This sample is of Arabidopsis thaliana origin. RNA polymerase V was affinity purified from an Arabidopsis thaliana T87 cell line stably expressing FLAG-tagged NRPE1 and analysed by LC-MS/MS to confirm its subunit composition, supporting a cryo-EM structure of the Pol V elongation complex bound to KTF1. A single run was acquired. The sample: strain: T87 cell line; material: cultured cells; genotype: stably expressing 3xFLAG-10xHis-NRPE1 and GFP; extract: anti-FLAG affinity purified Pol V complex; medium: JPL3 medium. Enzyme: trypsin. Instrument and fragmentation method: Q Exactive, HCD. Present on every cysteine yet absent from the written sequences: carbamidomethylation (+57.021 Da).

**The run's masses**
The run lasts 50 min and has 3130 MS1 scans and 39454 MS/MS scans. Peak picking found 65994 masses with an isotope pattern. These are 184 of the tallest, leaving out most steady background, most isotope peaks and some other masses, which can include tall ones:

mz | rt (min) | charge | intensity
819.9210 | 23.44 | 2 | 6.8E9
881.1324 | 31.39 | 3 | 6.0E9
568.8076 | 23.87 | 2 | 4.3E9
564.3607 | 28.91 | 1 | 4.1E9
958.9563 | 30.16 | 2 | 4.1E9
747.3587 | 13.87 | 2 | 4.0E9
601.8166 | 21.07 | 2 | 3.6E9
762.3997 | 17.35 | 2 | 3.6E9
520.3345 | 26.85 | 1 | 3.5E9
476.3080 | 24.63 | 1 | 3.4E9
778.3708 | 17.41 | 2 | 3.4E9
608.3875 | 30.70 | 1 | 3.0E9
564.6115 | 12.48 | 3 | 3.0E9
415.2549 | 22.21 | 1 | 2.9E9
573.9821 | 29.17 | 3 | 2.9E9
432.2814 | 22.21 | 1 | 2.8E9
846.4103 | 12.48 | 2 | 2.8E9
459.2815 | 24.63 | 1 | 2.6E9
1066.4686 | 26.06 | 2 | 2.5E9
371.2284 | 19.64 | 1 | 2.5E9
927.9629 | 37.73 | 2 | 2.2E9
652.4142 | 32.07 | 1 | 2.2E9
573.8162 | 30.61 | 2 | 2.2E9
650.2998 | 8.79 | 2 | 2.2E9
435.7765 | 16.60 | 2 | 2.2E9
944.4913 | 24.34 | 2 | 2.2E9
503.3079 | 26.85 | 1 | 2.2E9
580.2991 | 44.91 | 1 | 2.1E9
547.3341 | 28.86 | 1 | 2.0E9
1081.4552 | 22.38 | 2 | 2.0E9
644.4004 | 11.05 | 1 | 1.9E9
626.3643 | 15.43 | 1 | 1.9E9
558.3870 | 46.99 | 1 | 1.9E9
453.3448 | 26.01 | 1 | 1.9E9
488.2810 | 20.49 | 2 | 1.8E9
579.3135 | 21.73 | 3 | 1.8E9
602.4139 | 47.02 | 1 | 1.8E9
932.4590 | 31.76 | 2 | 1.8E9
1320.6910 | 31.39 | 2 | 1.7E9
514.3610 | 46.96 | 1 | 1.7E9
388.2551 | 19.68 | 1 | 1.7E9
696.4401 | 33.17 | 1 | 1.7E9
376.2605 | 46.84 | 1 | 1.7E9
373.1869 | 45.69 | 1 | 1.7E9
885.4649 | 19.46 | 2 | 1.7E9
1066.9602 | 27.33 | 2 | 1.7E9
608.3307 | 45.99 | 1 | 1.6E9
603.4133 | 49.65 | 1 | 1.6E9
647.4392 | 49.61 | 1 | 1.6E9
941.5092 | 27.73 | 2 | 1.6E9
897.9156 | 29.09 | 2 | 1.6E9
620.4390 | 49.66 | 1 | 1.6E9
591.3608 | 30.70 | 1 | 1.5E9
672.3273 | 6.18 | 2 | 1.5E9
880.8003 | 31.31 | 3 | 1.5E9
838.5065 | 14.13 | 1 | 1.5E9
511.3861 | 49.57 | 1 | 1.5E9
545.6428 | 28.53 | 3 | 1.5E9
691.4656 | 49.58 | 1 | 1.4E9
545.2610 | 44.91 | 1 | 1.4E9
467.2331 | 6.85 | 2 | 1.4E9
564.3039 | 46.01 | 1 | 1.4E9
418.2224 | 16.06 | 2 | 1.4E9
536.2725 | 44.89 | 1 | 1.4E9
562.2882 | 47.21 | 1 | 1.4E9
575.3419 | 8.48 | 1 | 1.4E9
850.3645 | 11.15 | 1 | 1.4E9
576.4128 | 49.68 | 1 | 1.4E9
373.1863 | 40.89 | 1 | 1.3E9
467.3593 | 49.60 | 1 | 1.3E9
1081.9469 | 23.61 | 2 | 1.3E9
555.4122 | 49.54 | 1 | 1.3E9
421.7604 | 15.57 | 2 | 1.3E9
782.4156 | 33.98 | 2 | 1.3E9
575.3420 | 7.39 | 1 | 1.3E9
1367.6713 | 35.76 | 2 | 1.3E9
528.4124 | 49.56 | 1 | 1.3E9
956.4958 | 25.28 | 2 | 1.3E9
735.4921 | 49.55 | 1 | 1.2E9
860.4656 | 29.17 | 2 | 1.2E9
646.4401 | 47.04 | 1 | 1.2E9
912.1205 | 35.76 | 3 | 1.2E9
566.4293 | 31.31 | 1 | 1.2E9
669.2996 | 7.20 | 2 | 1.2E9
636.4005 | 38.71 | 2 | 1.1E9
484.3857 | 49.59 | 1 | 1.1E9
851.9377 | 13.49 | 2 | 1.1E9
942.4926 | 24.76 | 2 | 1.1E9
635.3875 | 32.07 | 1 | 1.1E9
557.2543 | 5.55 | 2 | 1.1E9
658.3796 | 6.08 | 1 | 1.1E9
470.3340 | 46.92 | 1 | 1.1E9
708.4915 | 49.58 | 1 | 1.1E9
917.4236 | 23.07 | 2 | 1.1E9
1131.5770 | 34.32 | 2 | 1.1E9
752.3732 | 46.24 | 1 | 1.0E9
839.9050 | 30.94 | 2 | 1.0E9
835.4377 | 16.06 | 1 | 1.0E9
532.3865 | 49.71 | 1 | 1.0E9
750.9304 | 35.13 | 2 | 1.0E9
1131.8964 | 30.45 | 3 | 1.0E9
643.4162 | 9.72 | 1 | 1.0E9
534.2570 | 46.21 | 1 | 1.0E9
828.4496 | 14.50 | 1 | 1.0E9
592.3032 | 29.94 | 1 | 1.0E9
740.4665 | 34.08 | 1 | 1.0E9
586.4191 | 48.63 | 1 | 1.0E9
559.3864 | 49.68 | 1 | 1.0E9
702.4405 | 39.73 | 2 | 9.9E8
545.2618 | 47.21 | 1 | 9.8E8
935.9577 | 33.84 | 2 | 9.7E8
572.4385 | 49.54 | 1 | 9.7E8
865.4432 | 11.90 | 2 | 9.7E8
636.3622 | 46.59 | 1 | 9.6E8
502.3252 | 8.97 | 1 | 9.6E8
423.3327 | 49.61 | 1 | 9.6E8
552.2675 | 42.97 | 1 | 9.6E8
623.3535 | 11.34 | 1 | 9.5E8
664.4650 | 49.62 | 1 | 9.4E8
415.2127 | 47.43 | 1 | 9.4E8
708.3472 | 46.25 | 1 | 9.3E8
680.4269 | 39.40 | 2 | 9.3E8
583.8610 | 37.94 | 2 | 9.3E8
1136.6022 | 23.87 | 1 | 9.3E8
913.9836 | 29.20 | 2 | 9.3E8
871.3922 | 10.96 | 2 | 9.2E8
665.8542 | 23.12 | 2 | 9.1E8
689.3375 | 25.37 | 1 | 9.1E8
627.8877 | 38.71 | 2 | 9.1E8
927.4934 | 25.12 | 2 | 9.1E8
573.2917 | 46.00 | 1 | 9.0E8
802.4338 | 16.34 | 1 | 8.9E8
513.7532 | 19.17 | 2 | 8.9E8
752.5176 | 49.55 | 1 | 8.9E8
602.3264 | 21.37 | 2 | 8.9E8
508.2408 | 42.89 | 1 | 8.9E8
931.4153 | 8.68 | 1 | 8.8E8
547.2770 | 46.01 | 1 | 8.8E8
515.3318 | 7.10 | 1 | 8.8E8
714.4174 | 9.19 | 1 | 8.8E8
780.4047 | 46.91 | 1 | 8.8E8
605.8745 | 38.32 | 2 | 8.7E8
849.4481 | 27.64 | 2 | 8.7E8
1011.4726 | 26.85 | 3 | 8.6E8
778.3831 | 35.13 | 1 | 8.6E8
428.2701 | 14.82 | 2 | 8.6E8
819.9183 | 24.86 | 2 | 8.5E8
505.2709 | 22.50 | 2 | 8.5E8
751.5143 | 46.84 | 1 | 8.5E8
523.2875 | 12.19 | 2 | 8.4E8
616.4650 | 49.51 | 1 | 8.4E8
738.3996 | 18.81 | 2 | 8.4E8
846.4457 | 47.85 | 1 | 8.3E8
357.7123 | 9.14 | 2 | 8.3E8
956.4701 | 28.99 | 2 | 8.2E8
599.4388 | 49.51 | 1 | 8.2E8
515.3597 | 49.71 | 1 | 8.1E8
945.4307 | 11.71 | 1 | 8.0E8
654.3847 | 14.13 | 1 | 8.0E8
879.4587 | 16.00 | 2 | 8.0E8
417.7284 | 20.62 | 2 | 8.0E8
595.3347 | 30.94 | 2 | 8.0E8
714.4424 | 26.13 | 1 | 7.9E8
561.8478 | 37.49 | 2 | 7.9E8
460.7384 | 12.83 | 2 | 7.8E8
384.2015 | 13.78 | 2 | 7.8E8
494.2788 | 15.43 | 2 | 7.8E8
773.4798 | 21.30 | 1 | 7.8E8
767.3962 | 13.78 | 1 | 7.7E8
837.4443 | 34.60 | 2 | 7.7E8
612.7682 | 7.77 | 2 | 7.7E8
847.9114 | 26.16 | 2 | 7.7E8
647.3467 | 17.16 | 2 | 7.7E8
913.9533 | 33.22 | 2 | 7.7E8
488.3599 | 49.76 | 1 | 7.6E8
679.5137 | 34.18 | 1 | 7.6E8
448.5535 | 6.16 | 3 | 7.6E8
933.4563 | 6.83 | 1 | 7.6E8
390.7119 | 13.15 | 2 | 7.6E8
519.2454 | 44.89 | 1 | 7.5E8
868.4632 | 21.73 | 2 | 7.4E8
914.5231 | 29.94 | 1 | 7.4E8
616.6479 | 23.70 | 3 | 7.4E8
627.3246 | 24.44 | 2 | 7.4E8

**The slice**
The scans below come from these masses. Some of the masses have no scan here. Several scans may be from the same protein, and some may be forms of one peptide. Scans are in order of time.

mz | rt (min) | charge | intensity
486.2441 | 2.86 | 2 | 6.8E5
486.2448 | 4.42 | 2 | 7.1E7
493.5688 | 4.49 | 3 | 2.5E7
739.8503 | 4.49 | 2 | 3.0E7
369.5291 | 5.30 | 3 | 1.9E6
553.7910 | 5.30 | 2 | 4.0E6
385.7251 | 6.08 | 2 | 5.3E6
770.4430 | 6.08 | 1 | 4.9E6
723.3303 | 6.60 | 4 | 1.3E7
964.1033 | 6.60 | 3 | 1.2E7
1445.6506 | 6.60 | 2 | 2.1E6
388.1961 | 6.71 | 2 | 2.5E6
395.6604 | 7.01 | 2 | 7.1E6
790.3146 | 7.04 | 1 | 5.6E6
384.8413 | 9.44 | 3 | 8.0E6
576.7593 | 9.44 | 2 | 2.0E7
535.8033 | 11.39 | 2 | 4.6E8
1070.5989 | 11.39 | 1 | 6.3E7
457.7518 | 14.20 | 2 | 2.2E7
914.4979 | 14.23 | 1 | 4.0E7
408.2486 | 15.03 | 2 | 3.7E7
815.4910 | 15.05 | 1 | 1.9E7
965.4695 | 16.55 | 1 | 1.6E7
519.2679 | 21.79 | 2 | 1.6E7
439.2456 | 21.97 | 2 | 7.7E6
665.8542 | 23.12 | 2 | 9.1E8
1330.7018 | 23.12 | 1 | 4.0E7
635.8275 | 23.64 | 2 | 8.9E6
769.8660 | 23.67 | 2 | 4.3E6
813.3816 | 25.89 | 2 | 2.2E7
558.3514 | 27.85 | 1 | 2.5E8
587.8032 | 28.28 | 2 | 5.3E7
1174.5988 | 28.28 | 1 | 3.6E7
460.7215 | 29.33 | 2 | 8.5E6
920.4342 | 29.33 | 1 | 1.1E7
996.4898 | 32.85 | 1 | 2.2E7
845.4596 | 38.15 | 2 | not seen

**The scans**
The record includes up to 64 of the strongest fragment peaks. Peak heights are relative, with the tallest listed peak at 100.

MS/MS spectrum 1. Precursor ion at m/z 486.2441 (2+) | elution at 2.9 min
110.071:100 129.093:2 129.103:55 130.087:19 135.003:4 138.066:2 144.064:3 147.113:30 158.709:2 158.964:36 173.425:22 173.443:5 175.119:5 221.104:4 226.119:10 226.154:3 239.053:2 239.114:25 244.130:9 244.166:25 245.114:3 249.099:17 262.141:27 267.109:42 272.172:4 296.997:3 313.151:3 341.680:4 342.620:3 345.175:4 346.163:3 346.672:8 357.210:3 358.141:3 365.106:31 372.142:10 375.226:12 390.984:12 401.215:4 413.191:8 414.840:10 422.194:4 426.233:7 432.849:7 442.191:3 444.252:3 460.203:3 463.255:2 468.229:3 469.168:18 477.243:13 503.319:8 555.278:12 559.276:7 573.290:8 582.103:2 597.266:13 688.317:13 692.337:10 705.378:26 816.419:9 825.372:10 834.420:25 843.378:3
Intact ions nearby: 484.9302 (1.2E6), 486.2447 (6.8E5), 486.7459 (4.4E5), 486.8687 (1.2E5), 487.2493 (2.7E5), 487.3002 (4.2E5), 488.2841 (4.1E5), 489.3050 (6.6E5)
Assignments: {"y1": 147.113, "y2": 262.141, "y3": 375.226, "y4": 503.319, "y6": 705.378, "y7": 834.420, "b2": 267.109, "b4": 469.168, "b5": 597.266, "b7": 825.372, "b7^2+": 413.191, "y1-18": 129.103, "y1-17": 130.087, "y2-18": 244.130, "y2-17": 245.114, "y3-18": 357.210, "y7-18": 816.419, "b2-18": 249.099, "b6-18": 692.337, "b6-18^2+": 346.672, "a2": 239.114, "parent-18^2+": 477.243, "ESDK internal": 460.203, "imm H": 110.071}
Ranking:
1) HESDKLDK [near certain, 99%]
Protein: Nodulin-related protein 1 (NRP1, Q9ZQ80)

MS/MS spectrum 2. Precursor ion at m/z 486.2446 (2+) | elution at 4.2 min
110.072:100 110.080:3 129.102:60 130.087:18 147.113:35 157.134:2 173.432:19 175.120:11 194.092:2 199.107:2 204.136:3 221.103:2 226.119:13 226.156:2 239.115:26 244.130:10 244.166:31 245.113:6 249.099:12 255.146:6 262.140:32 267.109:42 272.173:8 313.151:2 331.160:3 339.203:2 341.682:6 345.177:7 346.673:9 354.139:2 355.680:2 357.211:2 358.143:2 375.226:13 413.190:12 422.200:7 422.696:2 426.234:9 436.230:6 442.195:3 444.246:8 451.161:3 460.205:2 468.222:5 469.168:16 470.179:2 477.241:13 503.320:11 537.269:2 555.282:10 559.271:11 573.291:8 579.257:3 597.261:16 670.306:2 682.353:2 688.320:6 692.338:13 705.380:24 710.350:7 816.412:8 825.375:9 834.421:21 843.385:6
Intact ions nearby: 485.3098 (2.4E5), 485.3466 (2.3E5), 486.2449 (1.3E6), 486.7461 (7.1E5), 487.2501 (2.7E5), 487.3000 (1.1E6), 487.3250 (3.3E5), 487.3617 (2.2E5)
The same precursor as scan 1. Recurring here: scan 1's b7, b7^2+, y1, y2, y3, y4, y6 and y7.
Assignments: {"y1": 147.113, "y2": 262.140, "y3": 375.226, "y4": 503.320, "y6": 705.380, "y7": 834.421, "b2": 267.109, "b3": 354.139, "b4": 469.168, "b5": 597.261, "b6": 710.350, "b6^2+": 355.680, "b7": 825.375, "b7^2+": 413.190, "y1-18": 129.102, "y1-17": 130.087, "y2-18": 244.130, "y2-17": 245.113, "y3-18": 357.211, "y7-18": 816.412, "b2-18": 249.099, "b4-18": 451.161, "b5-18": 579.257, "b6-18": 692.338, "b6-18^2+": 346.673, "a2": 239.115, "a6": 682.353, "parent-18^2+": 477.241, "SDK-18 internal": 313.151, "SDK internal": 331.160, "SDKL internal": 444.246, "ESDK internal": 460.205, "imm H": 110.072}
Ranking:
1) HESDKLDK [near certain, 99%]
Protein: Nodulin-related protein 1 (NRP1, Q9ZQ80)

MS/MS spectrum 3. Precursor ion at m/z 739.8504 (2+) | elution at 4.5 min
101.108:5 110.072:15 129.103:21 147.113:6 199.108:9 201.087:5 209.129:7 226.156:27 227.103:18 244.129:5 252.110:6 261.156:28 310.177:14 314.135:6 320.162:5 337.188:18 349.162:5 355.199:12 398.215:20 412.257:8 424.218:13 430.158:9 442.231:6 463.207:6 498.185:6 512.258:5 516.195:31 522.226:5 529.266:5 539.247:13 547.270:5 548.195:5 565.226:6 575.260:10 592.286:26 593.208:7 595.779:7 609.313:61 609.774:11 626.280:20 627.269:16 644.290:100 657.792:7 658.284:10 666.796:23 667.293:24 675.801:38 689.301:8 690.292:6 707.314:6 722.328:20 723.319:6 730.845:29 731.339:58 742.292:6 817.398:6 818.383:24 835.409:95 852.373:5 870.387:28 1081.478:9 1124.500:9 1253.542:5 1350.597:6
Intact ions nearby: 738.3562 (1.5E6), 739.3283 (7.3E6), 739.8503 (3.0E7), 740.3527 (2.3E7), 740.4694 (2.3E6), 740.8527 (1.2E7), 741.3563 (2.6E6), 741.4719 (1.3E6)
Assignments: {"y1": 147.113, "y2": 261.156, "y3": 398.215, "y4": 512.258, "y5": 609.313, "y7": 835.409, "y10": 1124.500, "y11": 1253.542, "y11^2+": 627.269, "y12": 1350.597, "y12^2+": 675.801, "b2": 226.156, "b3": 355.199, "b4": 442.231, "b5": 529.266, "b6": 644.290, "b8": 870.387, "b10": 1081.478, "b11^2+": 609.774, "b12^2+": 666.796, "y1-18": 129.103, "y2-17": 244.129, "y5-17": 592.286, "y7-18": 817.398, "y7-17": 818.383, "y12-17^2+": 667.293, "b2-17": 209.129, "b3-18": 337.188, "b4-18": 424.218, "b6-18": 626.280, "b6-17^2+": 314.135, "b8-18": 852.373, "b12-18^2+": 657.792, "b12-17^2+": 658.284, "a1": 101.108, "parent-18^2+": 730.845, "parent-17^2+": 731.339, "PE-28 internal": 199.108, "PE internal": 227.103, "NH internal": 252.110, "PNH internal": 349.162, "PNHN internal": 463.207, "PESSD internal": 516.195, "PEPNH internal": 575.260, "PEPNHN internal": 689.301, "imm H": 110.072}
Ranking:
1) KPESSDPEPNHNK [near certain, 99%]
Protein: Nodulin-related protein 1 (NRP1, Q9ZQ80)

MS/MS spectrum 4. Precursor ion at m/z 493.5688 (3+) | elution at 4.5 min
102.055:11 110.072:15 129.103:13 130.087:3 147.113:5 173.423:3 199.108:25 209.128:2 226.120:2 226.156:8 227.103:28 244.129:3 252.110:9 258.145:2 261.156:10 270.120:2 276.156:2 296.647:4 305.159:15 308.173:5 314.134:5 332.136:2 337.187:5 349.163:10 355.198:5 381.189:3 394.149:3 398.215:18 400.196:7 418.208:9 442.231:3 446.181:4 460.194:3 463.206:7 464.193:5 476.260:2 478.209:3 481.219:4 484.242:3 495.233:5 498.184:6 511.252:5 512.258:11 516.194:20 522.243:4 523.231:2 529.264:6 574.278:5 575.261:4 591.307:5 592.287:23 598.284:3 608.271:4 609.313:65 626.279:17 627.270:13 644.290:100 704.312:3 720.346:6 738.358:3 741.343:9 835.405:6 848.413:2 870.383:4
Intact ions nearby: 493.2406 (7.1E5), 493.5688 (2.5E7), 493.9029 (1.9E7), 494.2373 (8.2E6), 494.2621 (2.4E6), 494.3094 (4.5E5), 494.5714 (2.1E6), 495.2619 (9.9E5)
The same neutral mass as scan 3, in a different charge state and at about the same time. Recurring here: scan 3's b8, y1, y2, y3, y4, y5, y7 and y11^2+.
Assignments: {"y1": 147.113, "y2": 261.156, "y3": 398.215, "y4": 512.258, "y5": 609.313, "y5^2+": 305.159, "y6": 738.358, "y7": 835.405, "y7^2+": 418.208, "y11^2+": 627.270, "b2": 226.156, "b3": 355.198, "b4": 442.231, "b5": 529.264, "b6": 644.290, "b7": 741.343, "b8": 870.383, "y1-18": 129.103, "y1-17": 130.087, "y2-17": 244.129, "y3-17": 381.189, "y4-17": 495.233, "y5-17": 592.287, "y5-17^2+": 296.647, "y6-18": 720.346, "b2-17": 209.128, "b3-18": 337.187, "b5-18": 511.252, "b6-18": 626.279, "b6-17^2+": 314.134, "PE-28 internal": 199.108, "PE internal": 227.103, "NH internal": 252.110, "PNH internal": 349.163, "PNHN internal": 463.206, "PESSD internal": 516.194, "PEPNH internal": 575.261, "imm E": 102.055, "imm H": 110.072}
Ranking:
1) KPESSDPEPNHNK [near certain, 99%]
Protein: Nodulin-related protein 1 (NRP1, Q9ZQ80)

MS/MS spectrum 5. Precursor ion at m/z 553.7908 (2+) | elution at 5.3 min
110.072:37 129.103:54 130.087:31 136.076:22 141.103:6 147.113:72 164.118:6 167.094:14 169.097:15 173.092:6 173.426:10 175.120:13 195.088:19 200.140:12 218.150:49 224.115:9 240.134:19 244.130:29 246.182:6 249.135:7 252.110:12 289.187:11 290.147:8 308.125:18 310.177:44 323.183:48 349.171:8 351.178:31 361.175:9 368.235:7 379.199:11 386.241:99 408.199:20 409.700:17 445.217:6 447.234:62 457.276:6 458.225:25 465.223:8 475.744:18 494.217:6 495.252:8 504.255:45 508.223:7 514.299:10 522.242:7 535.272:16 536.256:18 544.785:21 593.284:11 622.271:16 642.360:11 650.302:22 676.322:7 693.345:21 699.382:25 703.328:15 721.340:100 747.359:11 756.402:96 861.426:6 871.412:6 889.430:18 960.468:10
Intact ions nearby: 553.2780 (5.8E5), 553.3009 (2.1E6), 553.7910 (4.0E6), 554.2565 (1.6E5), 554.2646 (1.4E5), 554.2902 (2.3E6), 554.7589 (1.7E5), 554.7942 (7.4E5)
Assignments: {"y1": 147.113, "y2": 218.150, "y3": 289.187, "y4": 386.241, "y5": 457.276, "y6": 514.299, "y8": 642.360, "y9": 699.382, "y10": 756.402, "y11^2+": 447.234, "y12^2+": 475.744, "y13^2+": 504.255, "b4": 351.178, "b5": 408.199, "b6": 465.223, "b7": 522.242, "b8": 593.284, "b9": 650.302, "b10": 721.340, "b10^2+": 361.175, "b11^2+": 409.700, "b12": 889.430, "b12^2+": 445.217, "b13": 960.468, "y1-17": 130.087, "y2-18": 200.140, "b10-18": 703.328, "b12-18": 871.412, "a2": 129.103, "a4": 323.183, "a10": 693.345, "parent-18^2+": 544.785, "AP-28 internal": 141.103, "GH-28 internal": 167.094, "AP internal": 169.097, "GH internal": 195.088, "APA internal": 240.134, "GGH internal": 252.110, "imm H": 110.072}
Ranking:
1) VGGHGGGAGAPAAK [near certain, 99%]
Protein: Nodulin-related protein 1 (NRP1, Q9ZQ80)

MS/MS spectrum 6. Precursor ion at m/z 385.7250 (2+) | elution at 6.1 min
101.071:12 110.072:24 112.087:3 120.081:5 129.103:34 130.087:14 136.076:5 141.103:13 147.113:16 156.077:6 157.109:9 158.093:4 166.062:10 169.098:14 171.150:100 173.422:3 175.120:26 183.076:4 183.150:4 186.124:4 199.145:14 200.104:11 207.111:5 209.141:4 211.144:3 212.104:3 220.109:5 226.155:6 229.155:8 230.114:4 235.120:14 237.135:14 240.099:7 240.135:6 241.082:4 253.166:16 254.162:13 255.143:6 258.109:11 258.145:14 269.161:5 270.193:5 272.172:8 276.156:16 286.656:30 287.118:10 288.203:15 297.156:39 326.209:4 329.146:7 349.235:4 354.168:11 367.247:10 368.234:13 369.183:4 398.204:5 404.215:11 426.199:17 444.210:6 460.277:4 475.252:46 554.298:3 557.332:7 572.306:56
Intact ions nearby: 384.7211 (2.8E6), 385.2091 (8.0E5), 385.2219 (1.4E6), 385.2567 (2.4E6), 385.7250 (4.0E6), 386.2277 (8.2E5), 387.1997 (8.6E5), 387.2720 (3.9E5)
Assignments: {"y1": 147.113, "y2": 276.156, "y3": 404.215, "y4": 475.252, "y5": 572.306, "y5^2+": 286.656, "b2": 199.145, "y1-18": 129.103, "y1-17": 130.087, "y2-18": 258.145, "y5-18": 554.298, "a2": 171.150, "PAQ internal": 297.156, "AQE internal": 329.146, "PAQE internal": 426.199, "imm Q": 101.071}
Ranking:
1) VVPAQEK [very likely, 95%]
Protein: 26S proteasome non-ATPase regulatory subunit 1 homolog A (RPN2A, O48844)

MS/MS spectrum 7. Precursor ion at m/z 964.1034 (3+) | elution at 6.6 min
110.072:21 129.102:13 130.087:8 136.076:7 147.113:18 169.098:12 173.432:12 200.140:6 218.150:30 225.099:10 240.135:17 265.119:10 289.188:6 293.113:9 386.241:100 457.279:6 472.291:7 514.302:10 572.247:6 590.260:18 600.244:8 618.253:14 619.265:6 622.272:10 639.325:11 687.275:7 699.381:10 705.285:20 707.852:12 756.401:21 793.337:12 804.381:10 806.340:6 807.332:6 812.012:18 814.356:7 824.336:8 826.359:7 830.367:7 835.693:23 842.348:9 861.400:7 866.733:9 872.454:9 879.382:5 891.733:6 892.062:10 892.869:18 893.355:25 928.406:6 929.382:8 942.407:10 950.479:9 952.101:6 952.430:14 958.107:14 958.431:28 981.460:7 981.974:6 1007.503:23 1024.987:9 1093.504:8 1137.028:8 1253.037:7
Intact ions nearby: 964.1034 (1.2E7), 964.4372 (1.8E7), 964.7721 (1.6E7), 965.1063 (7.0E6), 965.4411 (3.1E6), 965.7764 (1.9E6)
Against scan 5, the neutral mass is about 1783.72 Da heavier. The peaks in common include that scan's y1, y2, y3, y4, y5, y6, y9 and y10. Shifted by that mass, divided by the ion's charge: that scan's b10^2+ to 1253.037 (b28^2+ here).
Assignments: {"y1": 147.113, "y2": 218.150, "y3": 289.188, "y4": 386.241, "y5": 457.279, "y6": 514.302, "y9": 699.381, "y10": 756.401, "y12": 950.479, "y13": 1007.503, "y16^2+": 639.325, "y17^2+": 707.852, "y24^2+": 981.460, "y25^2+": 1024.987, "y26^2+": 1093.504, "y27^2+": 1137.028, "y30^3+": 866.733, "b2": 293.113, "b5": 618.253, "b6": 705.285, "b7": 842.348, "b8": 929.382, "b16^2+": 807.332, "b18^2+": 892.869, "b19^2+": 942.407, "b28^2+": 1253.037, "y1-18": 129.102, "y1-17": 130.087, "y2-18": 200.140, "b5-18": 600.244, "b6-18": 687.275, "b7-18": 824.336, "a2": 265.119, "a5": 590.260, "parent-18^3+": 958.107, "parent-17^3+": 958.431, "AP internal": 169.098, "SH internal": 225.099, "APA internal": 240.135, "imm H": 110.072, "imm Y": 136.076}
Ranking:
1) YETSHSHSSTGGTGSHGNVGGHGGGAGAPAAK [near certain, 99%]
Protein: Nodulin-related protein 1 (NRP1, Q9ZQ80)

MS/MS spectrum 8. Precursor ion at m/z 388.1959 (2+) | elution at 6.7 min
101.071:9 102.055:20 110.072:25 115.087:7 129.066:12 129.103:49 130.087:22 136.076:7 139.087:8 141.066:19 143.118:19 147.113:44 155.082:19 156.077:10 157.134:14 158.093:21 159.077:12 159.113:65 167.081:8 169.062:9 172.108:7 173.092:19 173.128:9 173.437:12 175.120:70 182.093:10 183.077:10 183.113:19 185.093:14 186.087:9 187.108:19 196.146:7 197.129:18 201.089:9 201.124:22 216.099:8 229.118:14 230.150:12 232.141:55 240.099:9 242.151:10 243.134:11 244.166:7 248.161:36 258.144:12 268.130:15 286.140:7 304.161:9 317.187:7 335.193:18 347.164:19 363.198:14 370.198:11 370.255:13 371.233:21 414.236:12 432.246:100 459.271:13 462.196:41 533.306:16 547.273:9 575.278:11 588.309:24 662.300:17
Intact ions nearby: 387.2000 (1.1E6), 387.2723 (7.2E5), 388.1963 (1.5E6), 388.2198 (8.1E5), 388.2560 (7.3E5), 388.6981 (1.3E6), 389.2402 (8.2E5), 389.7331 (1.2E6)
Assignments: {"y1": 147.113, "y2": 248.161, "y3": 335.193, "y4": 432.246, "y5": 547.273, "y6": 662.300, "b2": 229.118, "y1-18": 129.103, "y1-17": 130.087, "y2-18": 230.150, "y4-18": 414.236, "a2": 201.124, "PST-18 internal": 268.130, "PST internal": 286.140}
Ranking:
1) LDDPSTK [near certain, 99%]
Protein: Embryo-specific protein ATS3B (ATS3B, Q6NPM5)

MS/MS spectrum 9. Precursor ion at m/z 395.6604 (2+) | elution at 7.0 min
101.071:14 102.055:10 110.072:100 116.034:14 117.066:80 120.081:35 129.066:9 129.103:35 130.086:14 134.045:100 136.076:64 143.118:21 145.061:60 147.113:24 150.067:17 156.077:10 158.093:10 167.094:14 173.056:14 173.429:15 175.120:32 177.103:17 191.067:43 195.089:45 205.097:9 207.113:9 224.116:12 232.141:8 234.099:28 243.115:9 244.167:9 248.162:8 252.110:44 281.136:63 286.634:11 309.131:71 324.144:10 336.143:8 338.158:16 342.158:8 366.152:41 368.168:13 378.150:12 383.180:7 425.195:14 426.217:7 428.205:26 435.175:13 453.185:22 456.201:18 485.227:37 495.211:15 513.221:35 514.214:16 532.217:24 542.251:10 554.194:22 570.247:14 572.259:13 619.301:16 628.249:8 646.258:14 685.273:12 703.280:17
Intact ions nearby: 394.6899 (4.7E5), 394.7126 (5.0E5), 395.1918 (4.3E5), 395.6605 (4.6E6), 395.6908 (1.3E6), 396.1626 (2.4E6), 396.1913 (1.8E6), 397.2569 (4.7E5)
Assignments: {"y1": 134.045, "y2": 191.067, "y5": 532.217, "y7": 646.258, "y8": 703.280, "b2": 145.061, "b6": 453.185, "y1-18": 116.034, "y2-18": 173.056, "y7-18": 628.249, "y8-18": 685.273, "b5-18": 378.150, "b6-18": 435.175, "a2": 117.066, "GGH internal": 252.110, "GGGH internal": 309.131, "HGF internal": 342.158, "imm H": 110.072, "imm F": 120.081}
Ranking:
1) SGGGHGFGD [near certain, 99%]
Protein: Nodulin-related protein 1 (NRP1, Q9ZQ80)

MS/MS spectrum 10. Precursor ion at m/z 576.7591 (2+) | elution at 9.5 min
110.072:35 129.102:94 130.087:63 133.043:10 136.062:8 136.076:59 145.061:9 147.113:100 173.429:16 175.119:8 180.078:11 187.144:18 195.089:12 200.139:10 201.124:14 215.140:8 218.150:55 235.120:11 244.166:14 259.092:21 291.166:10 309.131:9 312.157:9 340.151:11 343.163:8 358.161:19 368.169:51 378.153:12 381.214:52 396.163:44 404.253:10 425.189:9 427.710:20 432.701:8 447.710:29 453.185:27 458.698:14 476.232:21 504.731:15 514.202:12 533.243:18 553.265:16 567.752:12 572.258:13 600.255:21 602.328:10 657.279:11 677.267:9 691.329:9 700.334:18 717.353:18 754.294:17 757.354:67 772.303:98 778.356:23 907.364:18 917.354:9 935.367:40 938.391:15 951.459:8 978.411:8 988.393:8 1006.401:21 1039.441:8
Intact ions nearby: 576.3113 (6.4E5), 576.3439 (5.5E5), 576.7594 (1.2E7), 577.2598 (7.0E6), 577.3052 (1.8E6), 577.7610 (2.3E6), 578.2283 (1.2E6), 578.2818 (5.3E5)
Relative to scan 9, the neutral mass is about 362.20 Da heavier. Recurring here: scan 9's b2 and b6. Shifted by that mass: scan 9's y2 to 553.265 (y5 here).
Assignments: {"y1": 147.113, "y2": 218.150, "y3": 381.214, "y5": 553.265, "y6": 700.334, "y7": 757.354, "y8^2+": 447.710, "y10^2+": 504.731, "y11^2+": 533.243, "b2": 145.061, "b5": 396.163, "b6": 453.185, "b7": 600.255, "b8": 657.279, "b9": 772.303, "b10": 935.367, "b11": 1006.401, "y1-18": 129.102, "y1-17": 130.087, "y2-18": 200.139, "y2-17": 201.124, "b5-18": 378.153, "b9-18": 754.294, "b10-18": 917.354, "b11-18": 988.393, "a5": 368.169, "a6": 425.189, "a7": 572.258, "a11": 978.411, "parent-18^2+": 567.752, "GH internal": 195.089, "GGGH internal": 309.131, "imm H": 110.072, "imm Y": 136.076}
Ranking:
1) SGGGHGFGDYAK [near certain, 99%]
Protein: Nodulin-related protein 1 (NRP1, Q9ZQ80)

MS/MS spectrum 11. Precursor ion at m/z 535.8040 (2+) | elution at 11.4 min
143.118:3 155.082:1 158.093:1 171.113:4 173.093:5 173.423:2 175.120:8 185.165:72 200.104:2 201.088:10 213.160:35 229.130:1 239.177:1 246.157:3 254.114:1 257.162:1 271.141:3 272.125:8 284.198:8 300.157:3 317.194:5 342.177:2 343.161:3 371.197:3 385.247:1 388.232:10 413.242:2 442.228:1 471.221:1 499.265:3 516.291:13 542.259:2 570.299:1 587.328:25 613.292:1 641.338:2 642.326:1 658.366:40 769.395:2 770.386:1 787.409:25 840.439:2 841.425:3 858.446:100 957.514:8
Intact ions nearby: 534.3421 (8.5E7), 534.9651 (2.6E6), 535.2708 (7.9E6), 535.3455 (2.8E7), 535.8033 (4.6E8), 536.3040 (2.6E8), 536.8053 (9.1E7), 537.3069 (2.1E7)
Assignments: {"y1": 175.120, "y2": 246.157, "y3": 317.194, "y4": 388.232, "y5": 516.291, "y6": 587.328, "y7": 658.366, "y8": 787.409, "y9": 858.446, "y10": 957.514, "b2": 213.160, "b3": 284.198, "b4": 413.242, "y1-17": 158.093, "y2-17": 229.130, "y5-17": 499.265, "y6-17": 570.299, "y7-17": 641.338, "y8-18": 769.395, "y8-17": 770.386, "y9-18": 840.439, "y9-17": 841.425, "a2": 185.165, "a4": 385.247, "VA-28 internal": 143.118, "VA internal": 171.113, "AE-28 internal": 173.093, "AQ internal": 200.104, "AE internal": 201.088, "AEA-18 internal": 254.114, "AAQ internal": 271.141, "AEA internal": 272.125, "VAE internal": 300.157, "AAQA internal": 342.177, "AEAA internal": 343.161, "VAEA internal": 371.197}
Ranking:
1) IVAEAAQAAAR [near certain, 99%]
Protein: Nodulin-related protein 1 (NRP1, Q9ZQ80)

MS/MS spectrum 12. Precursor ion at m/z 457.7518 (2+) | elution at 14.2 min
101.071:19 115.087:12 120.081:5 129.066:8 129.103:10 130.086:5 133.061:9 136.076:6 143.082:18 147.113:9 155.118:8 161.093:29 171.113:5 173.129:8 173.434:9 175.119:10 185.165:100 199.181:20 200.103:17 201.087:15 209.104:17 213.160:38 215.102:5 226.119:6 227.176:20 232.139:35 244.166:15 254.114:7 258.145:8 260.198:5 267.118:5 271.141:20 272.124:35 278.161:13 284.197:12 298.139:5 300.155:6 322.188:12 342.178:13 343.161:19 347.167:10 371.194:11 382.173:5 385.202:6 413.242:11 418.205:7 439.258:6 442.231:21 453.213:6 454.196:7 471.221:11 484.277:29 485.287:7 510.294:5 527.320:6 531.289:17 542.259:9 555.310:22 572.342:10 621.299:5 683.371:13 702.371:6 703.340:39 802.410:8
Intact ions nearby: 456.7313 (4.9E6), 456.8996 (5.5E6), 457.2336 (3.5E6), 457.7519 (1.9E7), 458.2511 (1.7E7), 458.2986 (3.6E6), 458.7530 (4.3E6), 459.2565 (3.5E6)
Compared with scan 11, this peptide measures about 156.10 Da lighter. The peaks in common include scan 11's b2, b3 and b4. Shifted by that mass: that scan's y3 to 161.093 (y2 here).
Assignments: {"y2": 161.093, "b2": 213.160, "b3": 284.197, "b4": 413.242, "b5": 484.277, "b6": 555.310, "b7": 683.371, "y2-18": 143.082, "y4-18": 342.178, "y4-17": 343.161, "a2": 185.165, "a6": 527.320, "AEA-18 internal": 254.114, "AAQ internal": 271.141, "AEA internal": 272.124, "VAE internal": 300.155, "VAEA internal": 371.194, "imm Q": 101.071}
Ranking:
1) IVAEAAQAAA [near certain, 99%]
Protein: Nodulin-related protein 1 (NRP1, Q9ZQ80)

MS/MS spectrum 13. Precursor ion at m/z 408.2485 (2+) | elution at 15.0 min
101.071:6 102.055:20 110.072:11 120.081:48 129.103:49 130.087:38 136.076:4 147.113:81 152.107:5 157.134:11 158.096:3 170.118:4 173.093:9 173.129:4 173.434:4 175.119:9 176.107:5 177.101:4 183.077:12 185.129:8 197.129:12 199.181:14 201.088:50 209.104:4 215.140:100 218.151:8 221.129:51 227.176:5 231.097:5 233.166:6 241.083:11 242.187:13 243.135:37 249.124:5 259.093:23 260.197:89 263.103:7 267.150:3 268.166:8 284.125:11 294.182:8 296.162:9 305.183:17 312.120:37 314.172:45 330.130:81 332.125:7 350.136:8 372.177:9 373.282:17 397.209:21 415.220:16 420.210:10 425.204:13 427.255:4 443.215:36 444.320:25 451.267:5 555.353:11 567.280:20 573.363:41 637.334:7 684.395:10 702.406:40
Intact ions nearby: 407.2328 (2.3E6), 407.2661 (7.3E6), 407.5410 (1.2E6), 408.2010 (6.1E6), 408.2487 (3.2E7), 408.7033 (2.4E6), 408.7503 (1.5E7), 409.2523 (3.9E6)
Assignments: {"y1": 147.113, "y2": 260.197, "y3": 373.282, "y4": 444.320, "y5": 573.363, "y6": 702.406, "b2": 243.135, "b3": 372.177, "b4": 443.215, "y1-18": 129.103, "y1-17": 130.087, "y2-18": 242.187, "y5-18": 555.353, "y6-18": 684.395, "b4-18": 425.204, "a2": 215.140, "a4": 415.220, "AI-28 internal": 157.134, "EA-28 internal": 173.093, "EA-18 internal": 183.077, "AI internal": 185.129, "II-28 internal": 199.181, "EA internal": 201.088, "II internal": 227.176, "EE-28 internal": 231.097, "EE-18 internal": 241.083, "EE internal": 259.093, "EAI-18 internal": 296.162, "EEA-18 internal": 312.120, "EAI internal": 314.172, "EEA internal": 330.130, "EAII internal": 427.255, "imm E": 102.055}
Ranking:
1) LEEAIIK [very likely, 90%]
2) LEEALLK [long shot, 5%]
The I/L forms fit the peaks equally well.
Protein: 26S proteasome non-ATPase regulatory subunit 1 homolog A (RPN2A, O48844) (or a close relative)

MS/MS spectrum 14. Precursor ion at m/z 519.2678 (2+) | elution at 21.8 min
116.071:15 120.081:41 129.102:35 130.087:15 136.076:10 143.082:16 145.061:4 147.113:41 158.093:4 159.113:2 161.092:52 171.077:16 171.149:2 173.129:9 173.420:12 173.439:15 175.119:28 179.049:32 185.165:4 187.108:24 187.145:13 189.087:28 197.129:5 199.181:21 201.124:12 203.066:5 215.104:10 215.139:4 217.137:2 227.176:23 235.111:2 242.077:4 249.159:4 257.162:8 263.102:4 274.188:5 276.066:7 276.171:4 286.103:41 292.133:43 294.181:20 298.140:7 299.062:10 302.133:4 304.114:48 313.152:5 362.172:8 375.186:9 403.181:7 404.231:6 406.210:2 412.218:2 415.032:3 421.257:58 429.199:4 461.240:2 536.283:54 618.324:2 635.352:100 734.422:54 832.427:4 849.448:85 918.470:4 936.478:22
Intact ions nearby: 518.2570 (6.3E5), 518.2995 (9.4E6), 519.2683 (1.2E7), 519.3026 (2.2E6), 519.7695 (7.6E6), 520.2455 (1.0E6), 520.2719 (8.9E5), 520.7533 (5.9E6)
Assignments: {"y1": 175.119, "y2": 274.188, "y3": 421.257, "y4": 536.283, "y5": 635.352, "y6": 734.422, "y7": 849.448, "y8": 936.478, "b2": 189.087, "b3": 304.114, "b4": 403.181, "y1-17": 158.093, "y2-17": 257.162, "y3-17": 404.231, "y5-17": 618.324, "y7-17": 832.427, "y8-18": 918.470, "b2-18": 171.077, "b3-18": 286.103, "a2": 161.092, "a4": 375.186, "DV-28 internal": 187.108, "SD internal": 203.066, "DV internal": 215.104, "DF internal": 263.102, "SDV internal": 302.133, "VDF internal": 362.172, "DVVD internal": 429.199, "VVDF internal": 461.240, "imm F": 120.081}
Ranking:
1) TSDVVDFVR [near certain, 99%]
Protein: 26S proteasome non-ATPase regulatory subunit 1 homolog A (RPN2A, O48844) (or a close relative)

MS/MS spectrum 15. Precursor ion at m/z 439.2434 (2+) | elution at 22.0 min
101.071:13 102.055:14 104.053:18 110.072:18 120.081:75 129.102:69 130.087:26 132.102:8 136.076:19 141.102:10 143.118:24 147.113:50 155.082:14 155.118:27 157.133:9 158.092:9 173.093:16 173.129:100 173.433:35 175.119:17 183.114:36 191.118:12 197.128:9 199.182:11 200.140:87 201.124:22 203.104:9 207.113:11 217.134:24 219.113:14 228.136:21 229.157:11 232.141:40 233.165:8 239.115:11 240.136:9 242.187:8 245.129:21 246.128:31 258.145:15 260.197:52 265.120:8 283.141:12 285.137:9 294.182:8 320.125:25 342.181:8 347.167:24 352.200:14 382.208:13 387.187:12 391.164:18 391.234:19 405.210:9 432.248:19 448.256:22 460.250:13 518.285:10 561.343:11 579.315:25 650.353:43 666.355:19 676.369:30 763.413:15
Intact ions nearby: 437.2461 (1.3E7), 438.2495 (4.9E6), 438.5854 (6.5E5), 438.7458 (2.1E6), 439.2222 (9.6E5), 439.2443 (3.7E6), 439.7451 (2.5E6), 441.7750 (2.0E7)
Assignments: {"y1": 147.113, "y2": 260.197, "y4": 432.248, "y5": 579.315, "y6": 650.353, "b2": 228.136, "y1-18": 129.102, "y1-17": 130.087, "y2-18": 242.187, "a2": 200.140, "FGD internal": 320.125, "AFGD internal": 391.164, "imm F": 120.081}
Ranking:
1) NLAFGDLK [near certain, 98%]
Protein: hypothetical protein (AT9943_LOCUS13791, A0A7G2EVJ2)

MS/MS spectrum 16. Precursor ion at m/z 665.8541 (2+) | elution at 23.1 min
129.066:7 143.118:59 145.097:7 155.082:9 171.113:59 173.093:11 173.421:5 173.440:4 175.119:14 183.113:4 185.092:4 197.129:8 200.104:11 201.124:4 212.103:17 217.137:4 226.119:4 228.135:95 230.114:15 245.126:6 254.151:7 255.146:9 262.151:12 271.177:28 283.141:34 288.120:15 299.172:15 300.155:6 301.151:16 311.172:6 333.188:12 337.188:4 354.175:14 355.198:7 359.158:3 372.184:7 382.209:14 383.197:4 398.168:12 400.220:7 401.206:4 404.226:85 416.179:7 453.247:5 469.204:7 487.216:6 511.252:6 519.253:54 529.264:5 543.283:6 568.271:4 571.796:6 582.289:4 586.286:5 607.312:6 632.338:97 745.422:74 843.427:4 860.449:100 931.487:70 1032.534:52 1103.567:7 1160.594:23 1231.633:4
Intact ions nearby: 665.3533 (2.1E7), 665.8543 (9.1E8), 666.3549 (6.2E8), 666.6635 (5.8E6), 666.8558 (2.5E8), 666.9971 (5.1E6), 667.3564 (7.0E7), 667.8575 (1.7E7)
Assignments: {"y1": 175.119, "y2": 262.151, "y3": 333.188, "y4": 404.226, "y5": 519.253, "y6": 632.338, "y7": 745.422, "y8": 860.449, "y9": 931.487, "y10": 1032.534, "y11": 1103.567, "y12": 1160.594, "y13": 1231.633, "b2": 171.113, "b3": 228.135, "b4": 299.172, "b5": 400.220, "b7": 586.286, "y2-17": 245.126, "y8-17": 843.427, "y11-18^2+": 543.283, "y12-18^2+": 571.796, "y13-18^2+": 607.312, "b5-18": 382.209, "b6-18": 453.247, "b7-18": 568.271, "a2": 143.118, "a4": 271.177, "AG internal": 129.066, "AT-28 internal": 145.097, "AT-18 internal": 155.082, "AT internal": 173.093, "AGA internal": 200.104, "GAT-18 internal": 212.103, "GAT internal": 230.114, "TAD internal": 288.120, "ADI internal": 300.155, "AGAT internal": 301.151, "ATAD internal": 359.158, "TADI internal": 401.206}
Ranking:
1) VAGATADILDAASR [near certain, 99%]
Protein: Nodulin-related protein 1 (NRP1, Q9ZQ80)

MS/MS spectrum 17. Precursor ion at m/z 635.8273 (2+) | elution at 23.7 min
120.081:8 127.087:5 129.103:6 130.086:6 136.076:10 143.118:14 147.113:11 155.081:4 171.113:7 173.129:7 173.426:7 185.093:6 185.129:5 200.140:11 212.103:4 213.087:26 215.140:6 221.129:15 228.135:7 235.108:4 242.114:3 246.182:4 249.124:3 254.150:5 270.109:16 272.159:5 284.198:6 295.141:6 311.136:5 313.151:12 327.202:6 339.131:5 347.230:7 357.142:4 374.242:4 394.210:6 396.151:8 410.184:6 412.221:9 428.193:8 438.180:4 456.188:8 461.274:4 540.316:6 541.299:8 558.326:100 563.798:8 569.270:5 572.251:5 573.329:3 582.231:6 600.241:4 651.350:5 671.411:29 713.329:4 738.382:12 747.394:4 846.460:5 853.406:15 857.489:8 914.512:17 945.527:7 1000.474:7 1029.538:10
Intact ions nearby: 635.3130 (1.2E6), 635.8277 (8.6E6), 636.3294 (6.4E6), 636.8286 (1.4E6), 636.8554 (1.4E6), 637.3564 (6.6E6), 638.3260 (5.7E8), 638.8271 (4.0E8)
Assignments: {"y1": 147.113, "y2": 246.182, "y3": 347.230, "y4": 461.274, "y5": 558.326, "y6": 671.411, "y7": 857.489, "y8": 914.512, "y9": 1029.538, "y10^2+": 563.798, "b3": 242.114, "b4": 357.142, "b6": 600.241, "b7": 713.329, "y1-18": 129.103, "y1-17": 130.086, "y5-18": 540.316, "y5-17": 541.299, "y6-18^2+": 327.202, "b4-18": 339.131, "b5-18": 396.151, "b6-18": 582.231, "a6": 572.251, "GP-28 internal": 127.087, "GP internal": 155.081, "PD-28 internal": 185.093, "PN internal": 212.103, "PD internal": 213.087, "GPD internal": 270.109, "PNT-18 internal": 295.141, "PNT internal": 313.151, "PNTV internal": 412.221, "PDGW internal": 456.188, "PDGWI internal": 569.270}
Ranking:
1) SGPDGWIPNTVK [near certain, 99%]
Protein: Embryo-specific protein ATS3B (ATS3B, Q6NPM5)

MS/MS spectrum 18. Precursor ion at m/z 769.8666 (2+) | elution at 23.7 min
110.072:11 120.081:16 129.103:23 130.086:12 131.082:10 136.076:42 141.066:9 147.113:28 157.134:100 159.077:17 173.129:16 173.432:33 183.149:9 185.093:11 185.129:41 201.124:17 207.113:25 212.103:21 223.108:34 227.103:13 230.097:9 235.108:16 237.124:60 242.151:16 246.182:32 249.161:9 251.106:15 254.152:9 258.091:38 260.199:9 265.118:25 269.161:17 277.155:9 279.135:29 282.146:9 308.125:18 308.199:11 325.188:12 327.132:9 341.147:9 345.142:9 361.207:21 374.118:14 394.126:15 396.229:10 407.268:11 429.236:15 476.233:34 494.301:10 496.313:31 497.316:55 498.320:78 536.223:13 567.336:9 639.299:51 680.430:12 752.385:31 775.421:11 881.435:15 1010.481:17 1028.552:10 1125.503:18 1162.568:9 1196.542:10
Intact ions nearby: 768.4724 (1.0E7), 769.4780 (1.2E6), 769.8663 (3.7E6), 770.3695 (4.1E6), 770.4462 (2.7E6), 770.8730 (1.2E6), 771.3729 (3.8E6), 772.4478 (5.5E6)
Assignments: {"y1": 147.113, "y2": 246.182, "y3": 361.207, "y4": 476.233, "y5": 639.299, "y6": 752.385, "y7": 881.435, "y8": 1010.481, "y9": 1125.503, "y10": 1196.542, "b2": 185.129, "b3": 242.151, "y1-18": 129.103, "y1-17": 130.086, "b4-18": 325.188, "b5-18": 396.229, "a2": 157.134, "GTAD internal": 345.142, "DEE internal": 374.118, "YDD internal": 394.126, "imm Y": 136.076}
Ranking:
1) ALGTADEEIYDDVK [near certain, 99%]
Protein: 26S proteasome non-ATPase regulatory subunit 1 homolog A (RPN2A, O48844)

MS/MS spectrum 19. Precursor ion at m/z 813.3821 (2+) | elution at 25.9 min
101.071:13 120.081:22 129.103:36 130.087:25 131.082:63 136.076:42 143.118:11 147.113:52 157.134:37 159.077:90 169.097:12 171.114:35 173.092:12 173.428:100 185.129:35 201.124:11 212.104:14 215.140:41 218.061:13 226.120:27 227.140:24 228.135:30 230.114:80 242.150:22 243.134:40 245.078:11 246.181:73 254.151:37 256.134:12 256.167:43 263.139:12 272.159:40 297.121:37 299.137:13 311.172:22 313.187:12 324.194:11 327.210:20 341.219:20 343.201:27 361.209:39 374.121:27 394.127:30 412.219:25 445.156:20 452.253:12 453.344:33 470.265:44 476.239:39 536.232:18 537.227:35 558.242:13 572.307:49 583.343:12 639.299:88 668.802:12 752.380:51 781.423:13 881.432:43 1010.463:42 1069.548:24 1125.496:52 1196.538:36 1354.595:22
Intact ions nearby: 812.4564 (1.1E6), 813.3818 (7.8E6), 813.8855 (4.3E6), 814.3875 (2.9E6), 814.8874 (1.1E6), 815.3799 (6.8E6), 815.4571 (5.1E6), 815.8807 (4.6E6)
Relative to scan 18, the neutral mass is about 87.03 Da heavier. The peaks in common include scan 18's y3, y4, y5, y6, y7, y8, y9 and y10. Shifted by that mass: that scan's b2 to 272.159 (b3 here).
Assignments: {"y1": 147.113, "y2": 246.181, "y3": 361.209, "y4": 476.239, "y5": 639.299, "y6": 752.380, "y7": 881.432, "y8": 1010.463, "y9": 1125.496, "y10": 1196.538, "y12": 1354.595, "b2": 159.077, "b3": 272.159, "y1-18": 129.103, "y1-17": 130.087, "y3-18": 343.201, "y12-18^2+": 668.802, "b3-18": 254.151, "b4-18": 311.172, "b5-18": 412.219, "a2": 131.082, "LG-28 internal": 143.118, "AL-28 internal": 157.134, "LG internal": 171.114, "TA internal": 173.092, "AL internal": 185.129, "GTA-18 internal": 212.104, "EI-28 internal": 215.140, "GTA internal": 230.114, "ALG internal": 242.150, "EI internal": 243.134, "DE internal": 245.078, "DEE internal": 374.121, "YDD internal": 394.127, "ADEE internal": 445.156, "imm Y": 136.076}
Ranking:
1) SALGTADEEIYDDVK [near certain, 99%]
Protein: 26S proteasome non-ATPase regulatory subunit 1 homolog A (RPN2A, O48844)

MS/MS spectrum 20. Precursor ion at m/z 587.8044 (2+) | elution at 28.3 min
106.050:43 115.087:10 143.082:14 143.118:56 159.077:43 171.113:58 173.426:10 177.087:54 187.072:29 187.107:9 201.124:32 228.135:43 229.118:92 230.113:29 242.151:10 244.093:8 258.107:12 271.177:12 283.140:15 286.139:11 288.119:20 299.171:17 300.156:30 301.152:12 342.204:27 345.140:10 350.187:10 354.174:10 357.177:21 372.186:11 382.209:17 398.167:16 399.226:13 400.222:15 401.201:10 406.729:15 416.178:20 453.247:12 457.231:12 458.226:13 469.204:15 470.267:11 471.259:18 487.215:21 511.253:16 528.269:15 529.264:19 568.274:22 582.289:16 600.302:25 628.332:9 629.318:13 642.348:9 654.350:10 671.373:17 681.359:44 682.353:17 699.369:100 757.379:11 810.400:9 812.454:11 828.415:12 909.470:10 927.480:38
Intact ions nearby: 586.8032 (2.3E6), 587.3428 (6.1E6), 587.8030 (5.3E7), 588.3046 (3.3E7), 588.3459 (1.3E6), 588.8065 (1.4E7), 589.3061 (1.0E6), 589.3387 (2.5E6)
Compared with scan 16, the neutral mass is about 156.10 Da lighter. Recurring here: that scan's b2, b3, b4 and b5. Moved by the same mass: scan 16's y2 to 106.050 (y1 here), y3 to 177.087 (y2 here).
Assignments: {"y1": 106.050, "y2": 177.087, "b2": 171.113, "b3": 228.135, "b4": 299.171, "b5": 400.222, "b6": 471.259, "b8": 699.369, "b9": 812.454, "b10": 927.480, "y2-18": 159.077, "y3-18": 230.113, "y4-18": 345.140, "y5-18": 458.226, "y8-18": 757.379, "b5-18": 382.209, "b6-18": 453.247, "b7-18": 568.274, "b8-18": 681.359, "b10-18": 909.470, "a2": 143.118, "a4": 271.177, "a8": 671.373, "AA-28 internal": 115.087, "AA internal": 143.082, "AD internal": 187.072, "DI-28 internal": 201.124, "DI internal": 229.118, "DAA internal": 258.107, "TAD internal": 288.119, "ADI internal": 300.156, "AGAT internal": 301.152, "DIL internal": 342.204, "TADI internal": 401.201, "DILD internal": 457.231}
Ranking:
1) VAGATADILDAAS [near certain, 99%]
Protein: Nodulin-related protein 1 (NRP1, Q9ZQ80)

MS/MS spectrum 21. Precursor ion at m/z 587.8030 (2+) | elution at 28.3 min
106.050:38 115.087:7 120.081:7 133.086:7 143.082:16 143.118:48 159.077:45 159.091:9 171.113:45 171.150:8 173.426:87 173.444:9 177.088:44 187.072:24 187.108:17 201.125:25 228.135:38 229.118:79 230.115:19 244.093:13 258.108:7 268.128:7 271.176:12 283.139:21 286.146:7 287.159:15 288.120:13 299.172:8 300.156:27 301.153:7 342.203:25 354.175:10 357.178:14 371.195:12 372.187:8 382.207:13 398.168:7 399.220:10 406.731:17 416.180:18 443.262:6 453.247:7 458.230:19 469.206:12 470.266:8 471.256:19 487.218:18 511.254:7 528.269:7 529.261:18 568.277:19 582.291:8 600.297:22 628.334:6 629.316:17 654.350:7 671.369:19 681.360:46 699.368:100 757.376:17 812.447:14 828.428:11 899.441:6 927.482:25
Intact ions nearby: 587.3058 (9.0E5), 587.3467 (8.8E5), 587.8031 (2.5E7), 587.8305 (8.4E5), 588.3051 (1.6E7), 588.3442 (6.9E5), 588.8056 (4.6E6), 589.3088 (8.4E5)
The same precursor as scan 20 and at about the same time. The peaks in common include scan 20's b3, b4, b6, b8, b9, b10, y1 and y2.
Assignments: {"y1": 106.050, "y2": 177.088, "b2": 171.113, "b3": 228.135, "b4": 299.172, "b6": 471.256, "b8": 699.368, "b9": 812.447, "b10": 927.482, "y2-18": 159.077, "y3-18": 230.115, "y5-18": 458.230, "y8-18": 757.376, "b5-18": 382.207, "b6-18": 453.247, "b7-18": 568.277, "b8-18": 681.360, "a2": 143.118, "a4": 271.176, "a6": 443.262, "a8": 671.369, "AA-28 internal": 115.087, "AA internal": 143.082, "AD internal": 187.072, "DI-28 internal": 201.125, "DI internal": 229.118, "DAA internal": 258.108, "TAD internal": 288.120, "ADI internal": 300.156, "AGAT internal": 301.153, "DIL internal": 342.203, "LDAA internal": 371.195}
Ranking:
1) VAGATADILDAAS [near certain, 99%]
Protein: Nodulin-related protein 1 (NRP1, Q9ZQ80)

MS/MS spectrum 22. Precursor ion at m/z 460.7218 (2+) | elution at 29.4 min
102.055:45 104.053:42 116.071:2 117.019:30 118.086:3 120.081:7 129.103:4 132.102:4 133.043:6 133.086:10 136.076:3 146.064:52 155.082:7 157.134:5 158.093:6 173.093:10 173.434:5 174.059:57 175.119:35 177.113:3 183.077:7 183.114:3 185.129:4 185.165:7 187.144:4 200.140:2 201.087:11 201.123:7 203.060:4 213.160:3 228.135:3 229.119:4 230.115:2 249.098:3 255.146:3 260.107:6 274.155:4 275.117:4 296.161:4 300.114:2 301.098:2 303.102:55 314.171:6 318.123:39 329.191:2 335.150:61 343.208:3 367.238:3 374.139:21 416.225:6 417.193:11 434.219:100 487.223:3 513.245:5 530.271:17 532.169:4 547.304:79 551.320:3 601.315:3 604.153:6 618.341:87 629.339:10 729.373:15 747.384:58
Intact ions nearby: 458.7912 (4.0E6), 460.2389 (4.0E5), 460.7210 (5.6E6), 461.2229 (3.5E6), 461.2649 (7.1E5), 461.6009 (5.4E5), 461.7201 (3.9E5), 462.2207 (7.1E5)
Assignments: {"y1": 175.119, "y2": 335.150, "y3": 434.219, "y4": 547.304, "y4^2+": 274.155, "y5": 618.341, "y6": 747.384, "b1": 174.059, "b2": 303.102, "b3": 374.139, "b4": 487.223, "y1-17": 158.093, "y2-17": 318.123, "y3-17": 417.193, "y5-17": 601.315, "y6-18": 729.373, "a1": 146.064, "AL-28 internal": 157.134, "EA-28 internal": 173.093, "EA-18 internal": 183.077, "AL internal": 185.129, "LV-28 internal": 185.165, "EA internal": 201.087, "LV internal": 213.160, "VC internal": 260.107, "EAL-18 internal": 296.161, "EAL internal": 314.171, "imm E": 102.055, "imm M": 104.053, "imm C(cam)": 133.043}
Ranking:
1) [Acetyl]-MEALVCR [near certain, 99%]
Protein: hypothetical protein (AT9943_LOCUS13791, A0A7G2EVJ2)

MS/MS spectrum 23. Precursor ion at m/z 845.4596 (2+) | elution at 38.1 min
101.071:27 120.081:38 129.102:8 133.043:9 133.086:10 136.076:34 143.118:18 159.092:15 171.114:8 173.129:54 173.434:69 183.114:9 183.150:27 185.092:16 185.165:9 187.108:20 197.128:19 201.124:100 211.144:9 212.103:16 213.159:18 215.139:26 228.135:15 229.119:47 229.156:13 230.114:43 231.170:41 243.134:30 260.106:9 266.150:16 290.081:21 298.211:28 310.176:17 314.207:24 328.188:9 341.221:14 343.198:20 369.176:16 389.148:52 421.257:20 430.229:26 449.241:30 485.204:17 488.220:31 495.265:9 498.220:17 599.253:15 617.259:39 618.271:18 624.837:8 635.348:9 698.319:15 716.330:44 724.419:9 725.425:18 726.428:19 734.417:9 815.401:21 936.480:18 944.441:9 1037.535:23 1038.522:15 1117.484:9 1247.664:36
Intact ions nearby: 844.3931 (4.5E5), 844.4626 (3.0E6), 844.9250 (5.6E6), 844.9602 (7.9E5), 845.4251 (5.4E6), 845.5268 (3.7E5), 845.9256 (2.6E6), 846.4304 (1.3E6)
Relative to scan 14, this peptide measures about 652.38 Da heavier. Recurring here: that scan's y3, y5, y6 and y8.
Assignments: {"y3": 421.257, "y5": 635.348, "y6": 734.417, "y8": 936.480, "y9": 1037.535, "y11": 1247.664, "b2": 201.124, "b3": 314.207, "b2-18": 183.114, "a2": 173.129, "imm F": 120.081}
Ranking:
1) SLLEPLTSDVVDFVR [near certain, 99%]
Protein: 26S proteasome non-ATPase regulatory subunit 1 homolog A (RPN2A, O48844) (or a close relative)

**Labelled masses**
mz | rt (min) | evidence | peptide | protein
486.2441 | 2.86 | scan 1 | HESDKLDK | NRP1
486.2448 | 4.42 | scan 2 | HESDKLDK | NRP1
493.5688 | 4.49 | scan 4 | KPESSDPEPNHNK | NRP1
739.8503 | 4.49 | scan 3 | KPESSDPEPNHNK | NRP1
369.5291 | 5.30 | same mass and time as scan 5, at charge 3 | VGGHGGGAGAPAAK | NRP1
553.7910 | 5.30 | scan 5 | VGGHGGGAGAPAAK | NRP1
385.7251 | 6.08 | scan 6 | VVPAQEK | RPN2A
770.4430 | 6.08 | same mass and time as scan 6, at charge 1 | VVPAQEK | RPN2A
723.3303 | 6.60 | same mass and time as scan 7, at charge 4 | YETSHSHSSTGGTGSHGNVGGHGGGAGAPAAK | NRP1
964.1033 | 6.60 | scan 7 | YETSHSHSSTGGTGSHGNVGGHGGGAGAPAAK | NRP1
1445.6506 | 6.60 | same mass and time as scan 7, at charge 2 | YETSHSHSSTGGTGSHGNVGGHGGGAGAPAAK | NRP1
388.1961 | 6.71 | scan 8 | LDDPSTK | ATS3B
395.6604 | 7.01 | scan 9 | SGGGHGFGD | NRP1
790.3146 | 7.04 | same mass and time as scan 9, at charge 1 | SGGGHGFGD | NRP1
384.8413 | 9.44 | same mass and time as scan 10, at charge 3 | SGGGHGFGDYAK | NRP1
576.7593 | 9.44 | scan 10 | SGGGHGFGDYAK | NRP1
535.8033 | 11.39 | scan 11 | IVAEAAQAAAR | NRP1
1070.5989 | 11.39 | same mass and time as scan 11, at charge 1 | IVAEAAQAAAR | NRP1
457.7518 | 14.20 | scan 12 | IVAEAAQAAA | NRP1
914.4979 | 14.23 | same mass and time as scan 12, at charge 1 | IVAEAAQAAA | NRP1
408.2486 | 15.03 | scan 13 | LEEAIIK | RPN2A (or a close relative)
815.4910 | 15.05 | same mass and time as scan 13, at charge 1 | LEEAIIK | RPN2A (or a close relative)
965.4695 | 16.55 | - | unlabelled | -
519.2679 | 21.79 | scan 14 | TSDVVDFVR | RPN2A (or a close relative)
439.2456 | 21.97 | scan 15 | NLAFGDLK | hypothetical protein (A0A7G2EVJ2)
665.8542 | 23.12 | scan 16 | VAGATADILDAASR | NRP1
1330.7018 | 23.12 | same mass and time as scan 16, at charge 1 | VAGATADILDAASR | NRP1
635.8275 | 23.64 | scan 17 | SGPDGWIPNTVK | ATS3B
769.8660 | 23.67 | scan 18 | ALGTADEEIYDDVK | RPN2A
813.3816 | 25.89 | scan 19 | SALGTADEEIYDDVK | RPN2A
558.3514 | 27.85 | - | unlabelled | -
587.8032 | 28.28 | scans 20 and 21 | VAGATADILDAAS | NRP1
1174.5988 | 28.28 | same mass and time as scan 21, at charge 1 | VAGATADILDAAS | NRP1
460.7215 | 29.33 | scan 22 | [Acetyl]-MEALVCR | hypothetical protein (A0A7G2EVJ2)
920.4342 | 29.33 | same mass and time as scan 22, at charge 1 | [Acetyl]-MEALVCR | hypothetical protein (A0A7G2EVJ2)
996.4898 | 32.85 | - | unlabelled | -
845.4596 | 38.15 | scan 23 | SLLEPLTSDVVDFVR | RPN2A (or a close relative)

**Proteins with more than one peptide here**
- Scans 1, 2, 3, 4, 5, 7, 9, 10, 11, 12, 16, 20 and 21: 10 peptides of Nodulin-related protein 1 (NRP1, Q9ZQ80). These scans cover residues 16-28, 74-92, 95-108, 132-163 and 169-180 of its 187 residues.
- Scans 6, 13, 14, 18, 19 and 23: 6 peptides of 26S proteasome non-ATPase regulatory subunit 1 homolog A (RPN2A, O48844). These scans cover residues 167-173, 495-509, 680-694 and 920-926 of its 1004 residues. 3 of the peptides could also come from a close relative.
- Scans 8 and 17: 2 peptides of Embryo-specific protein ATS3B (ATS3B, Q6NPM5). These scans cover residues 85-91 and 119-130 of its 190 residues.
- Scans 15 and 22: 2 peptides of hypothetical protein (AT9943_LOCUS13791, A0A7G2EVJ2). These scans cover residues 1-7 and 319-326 of its 348 residues.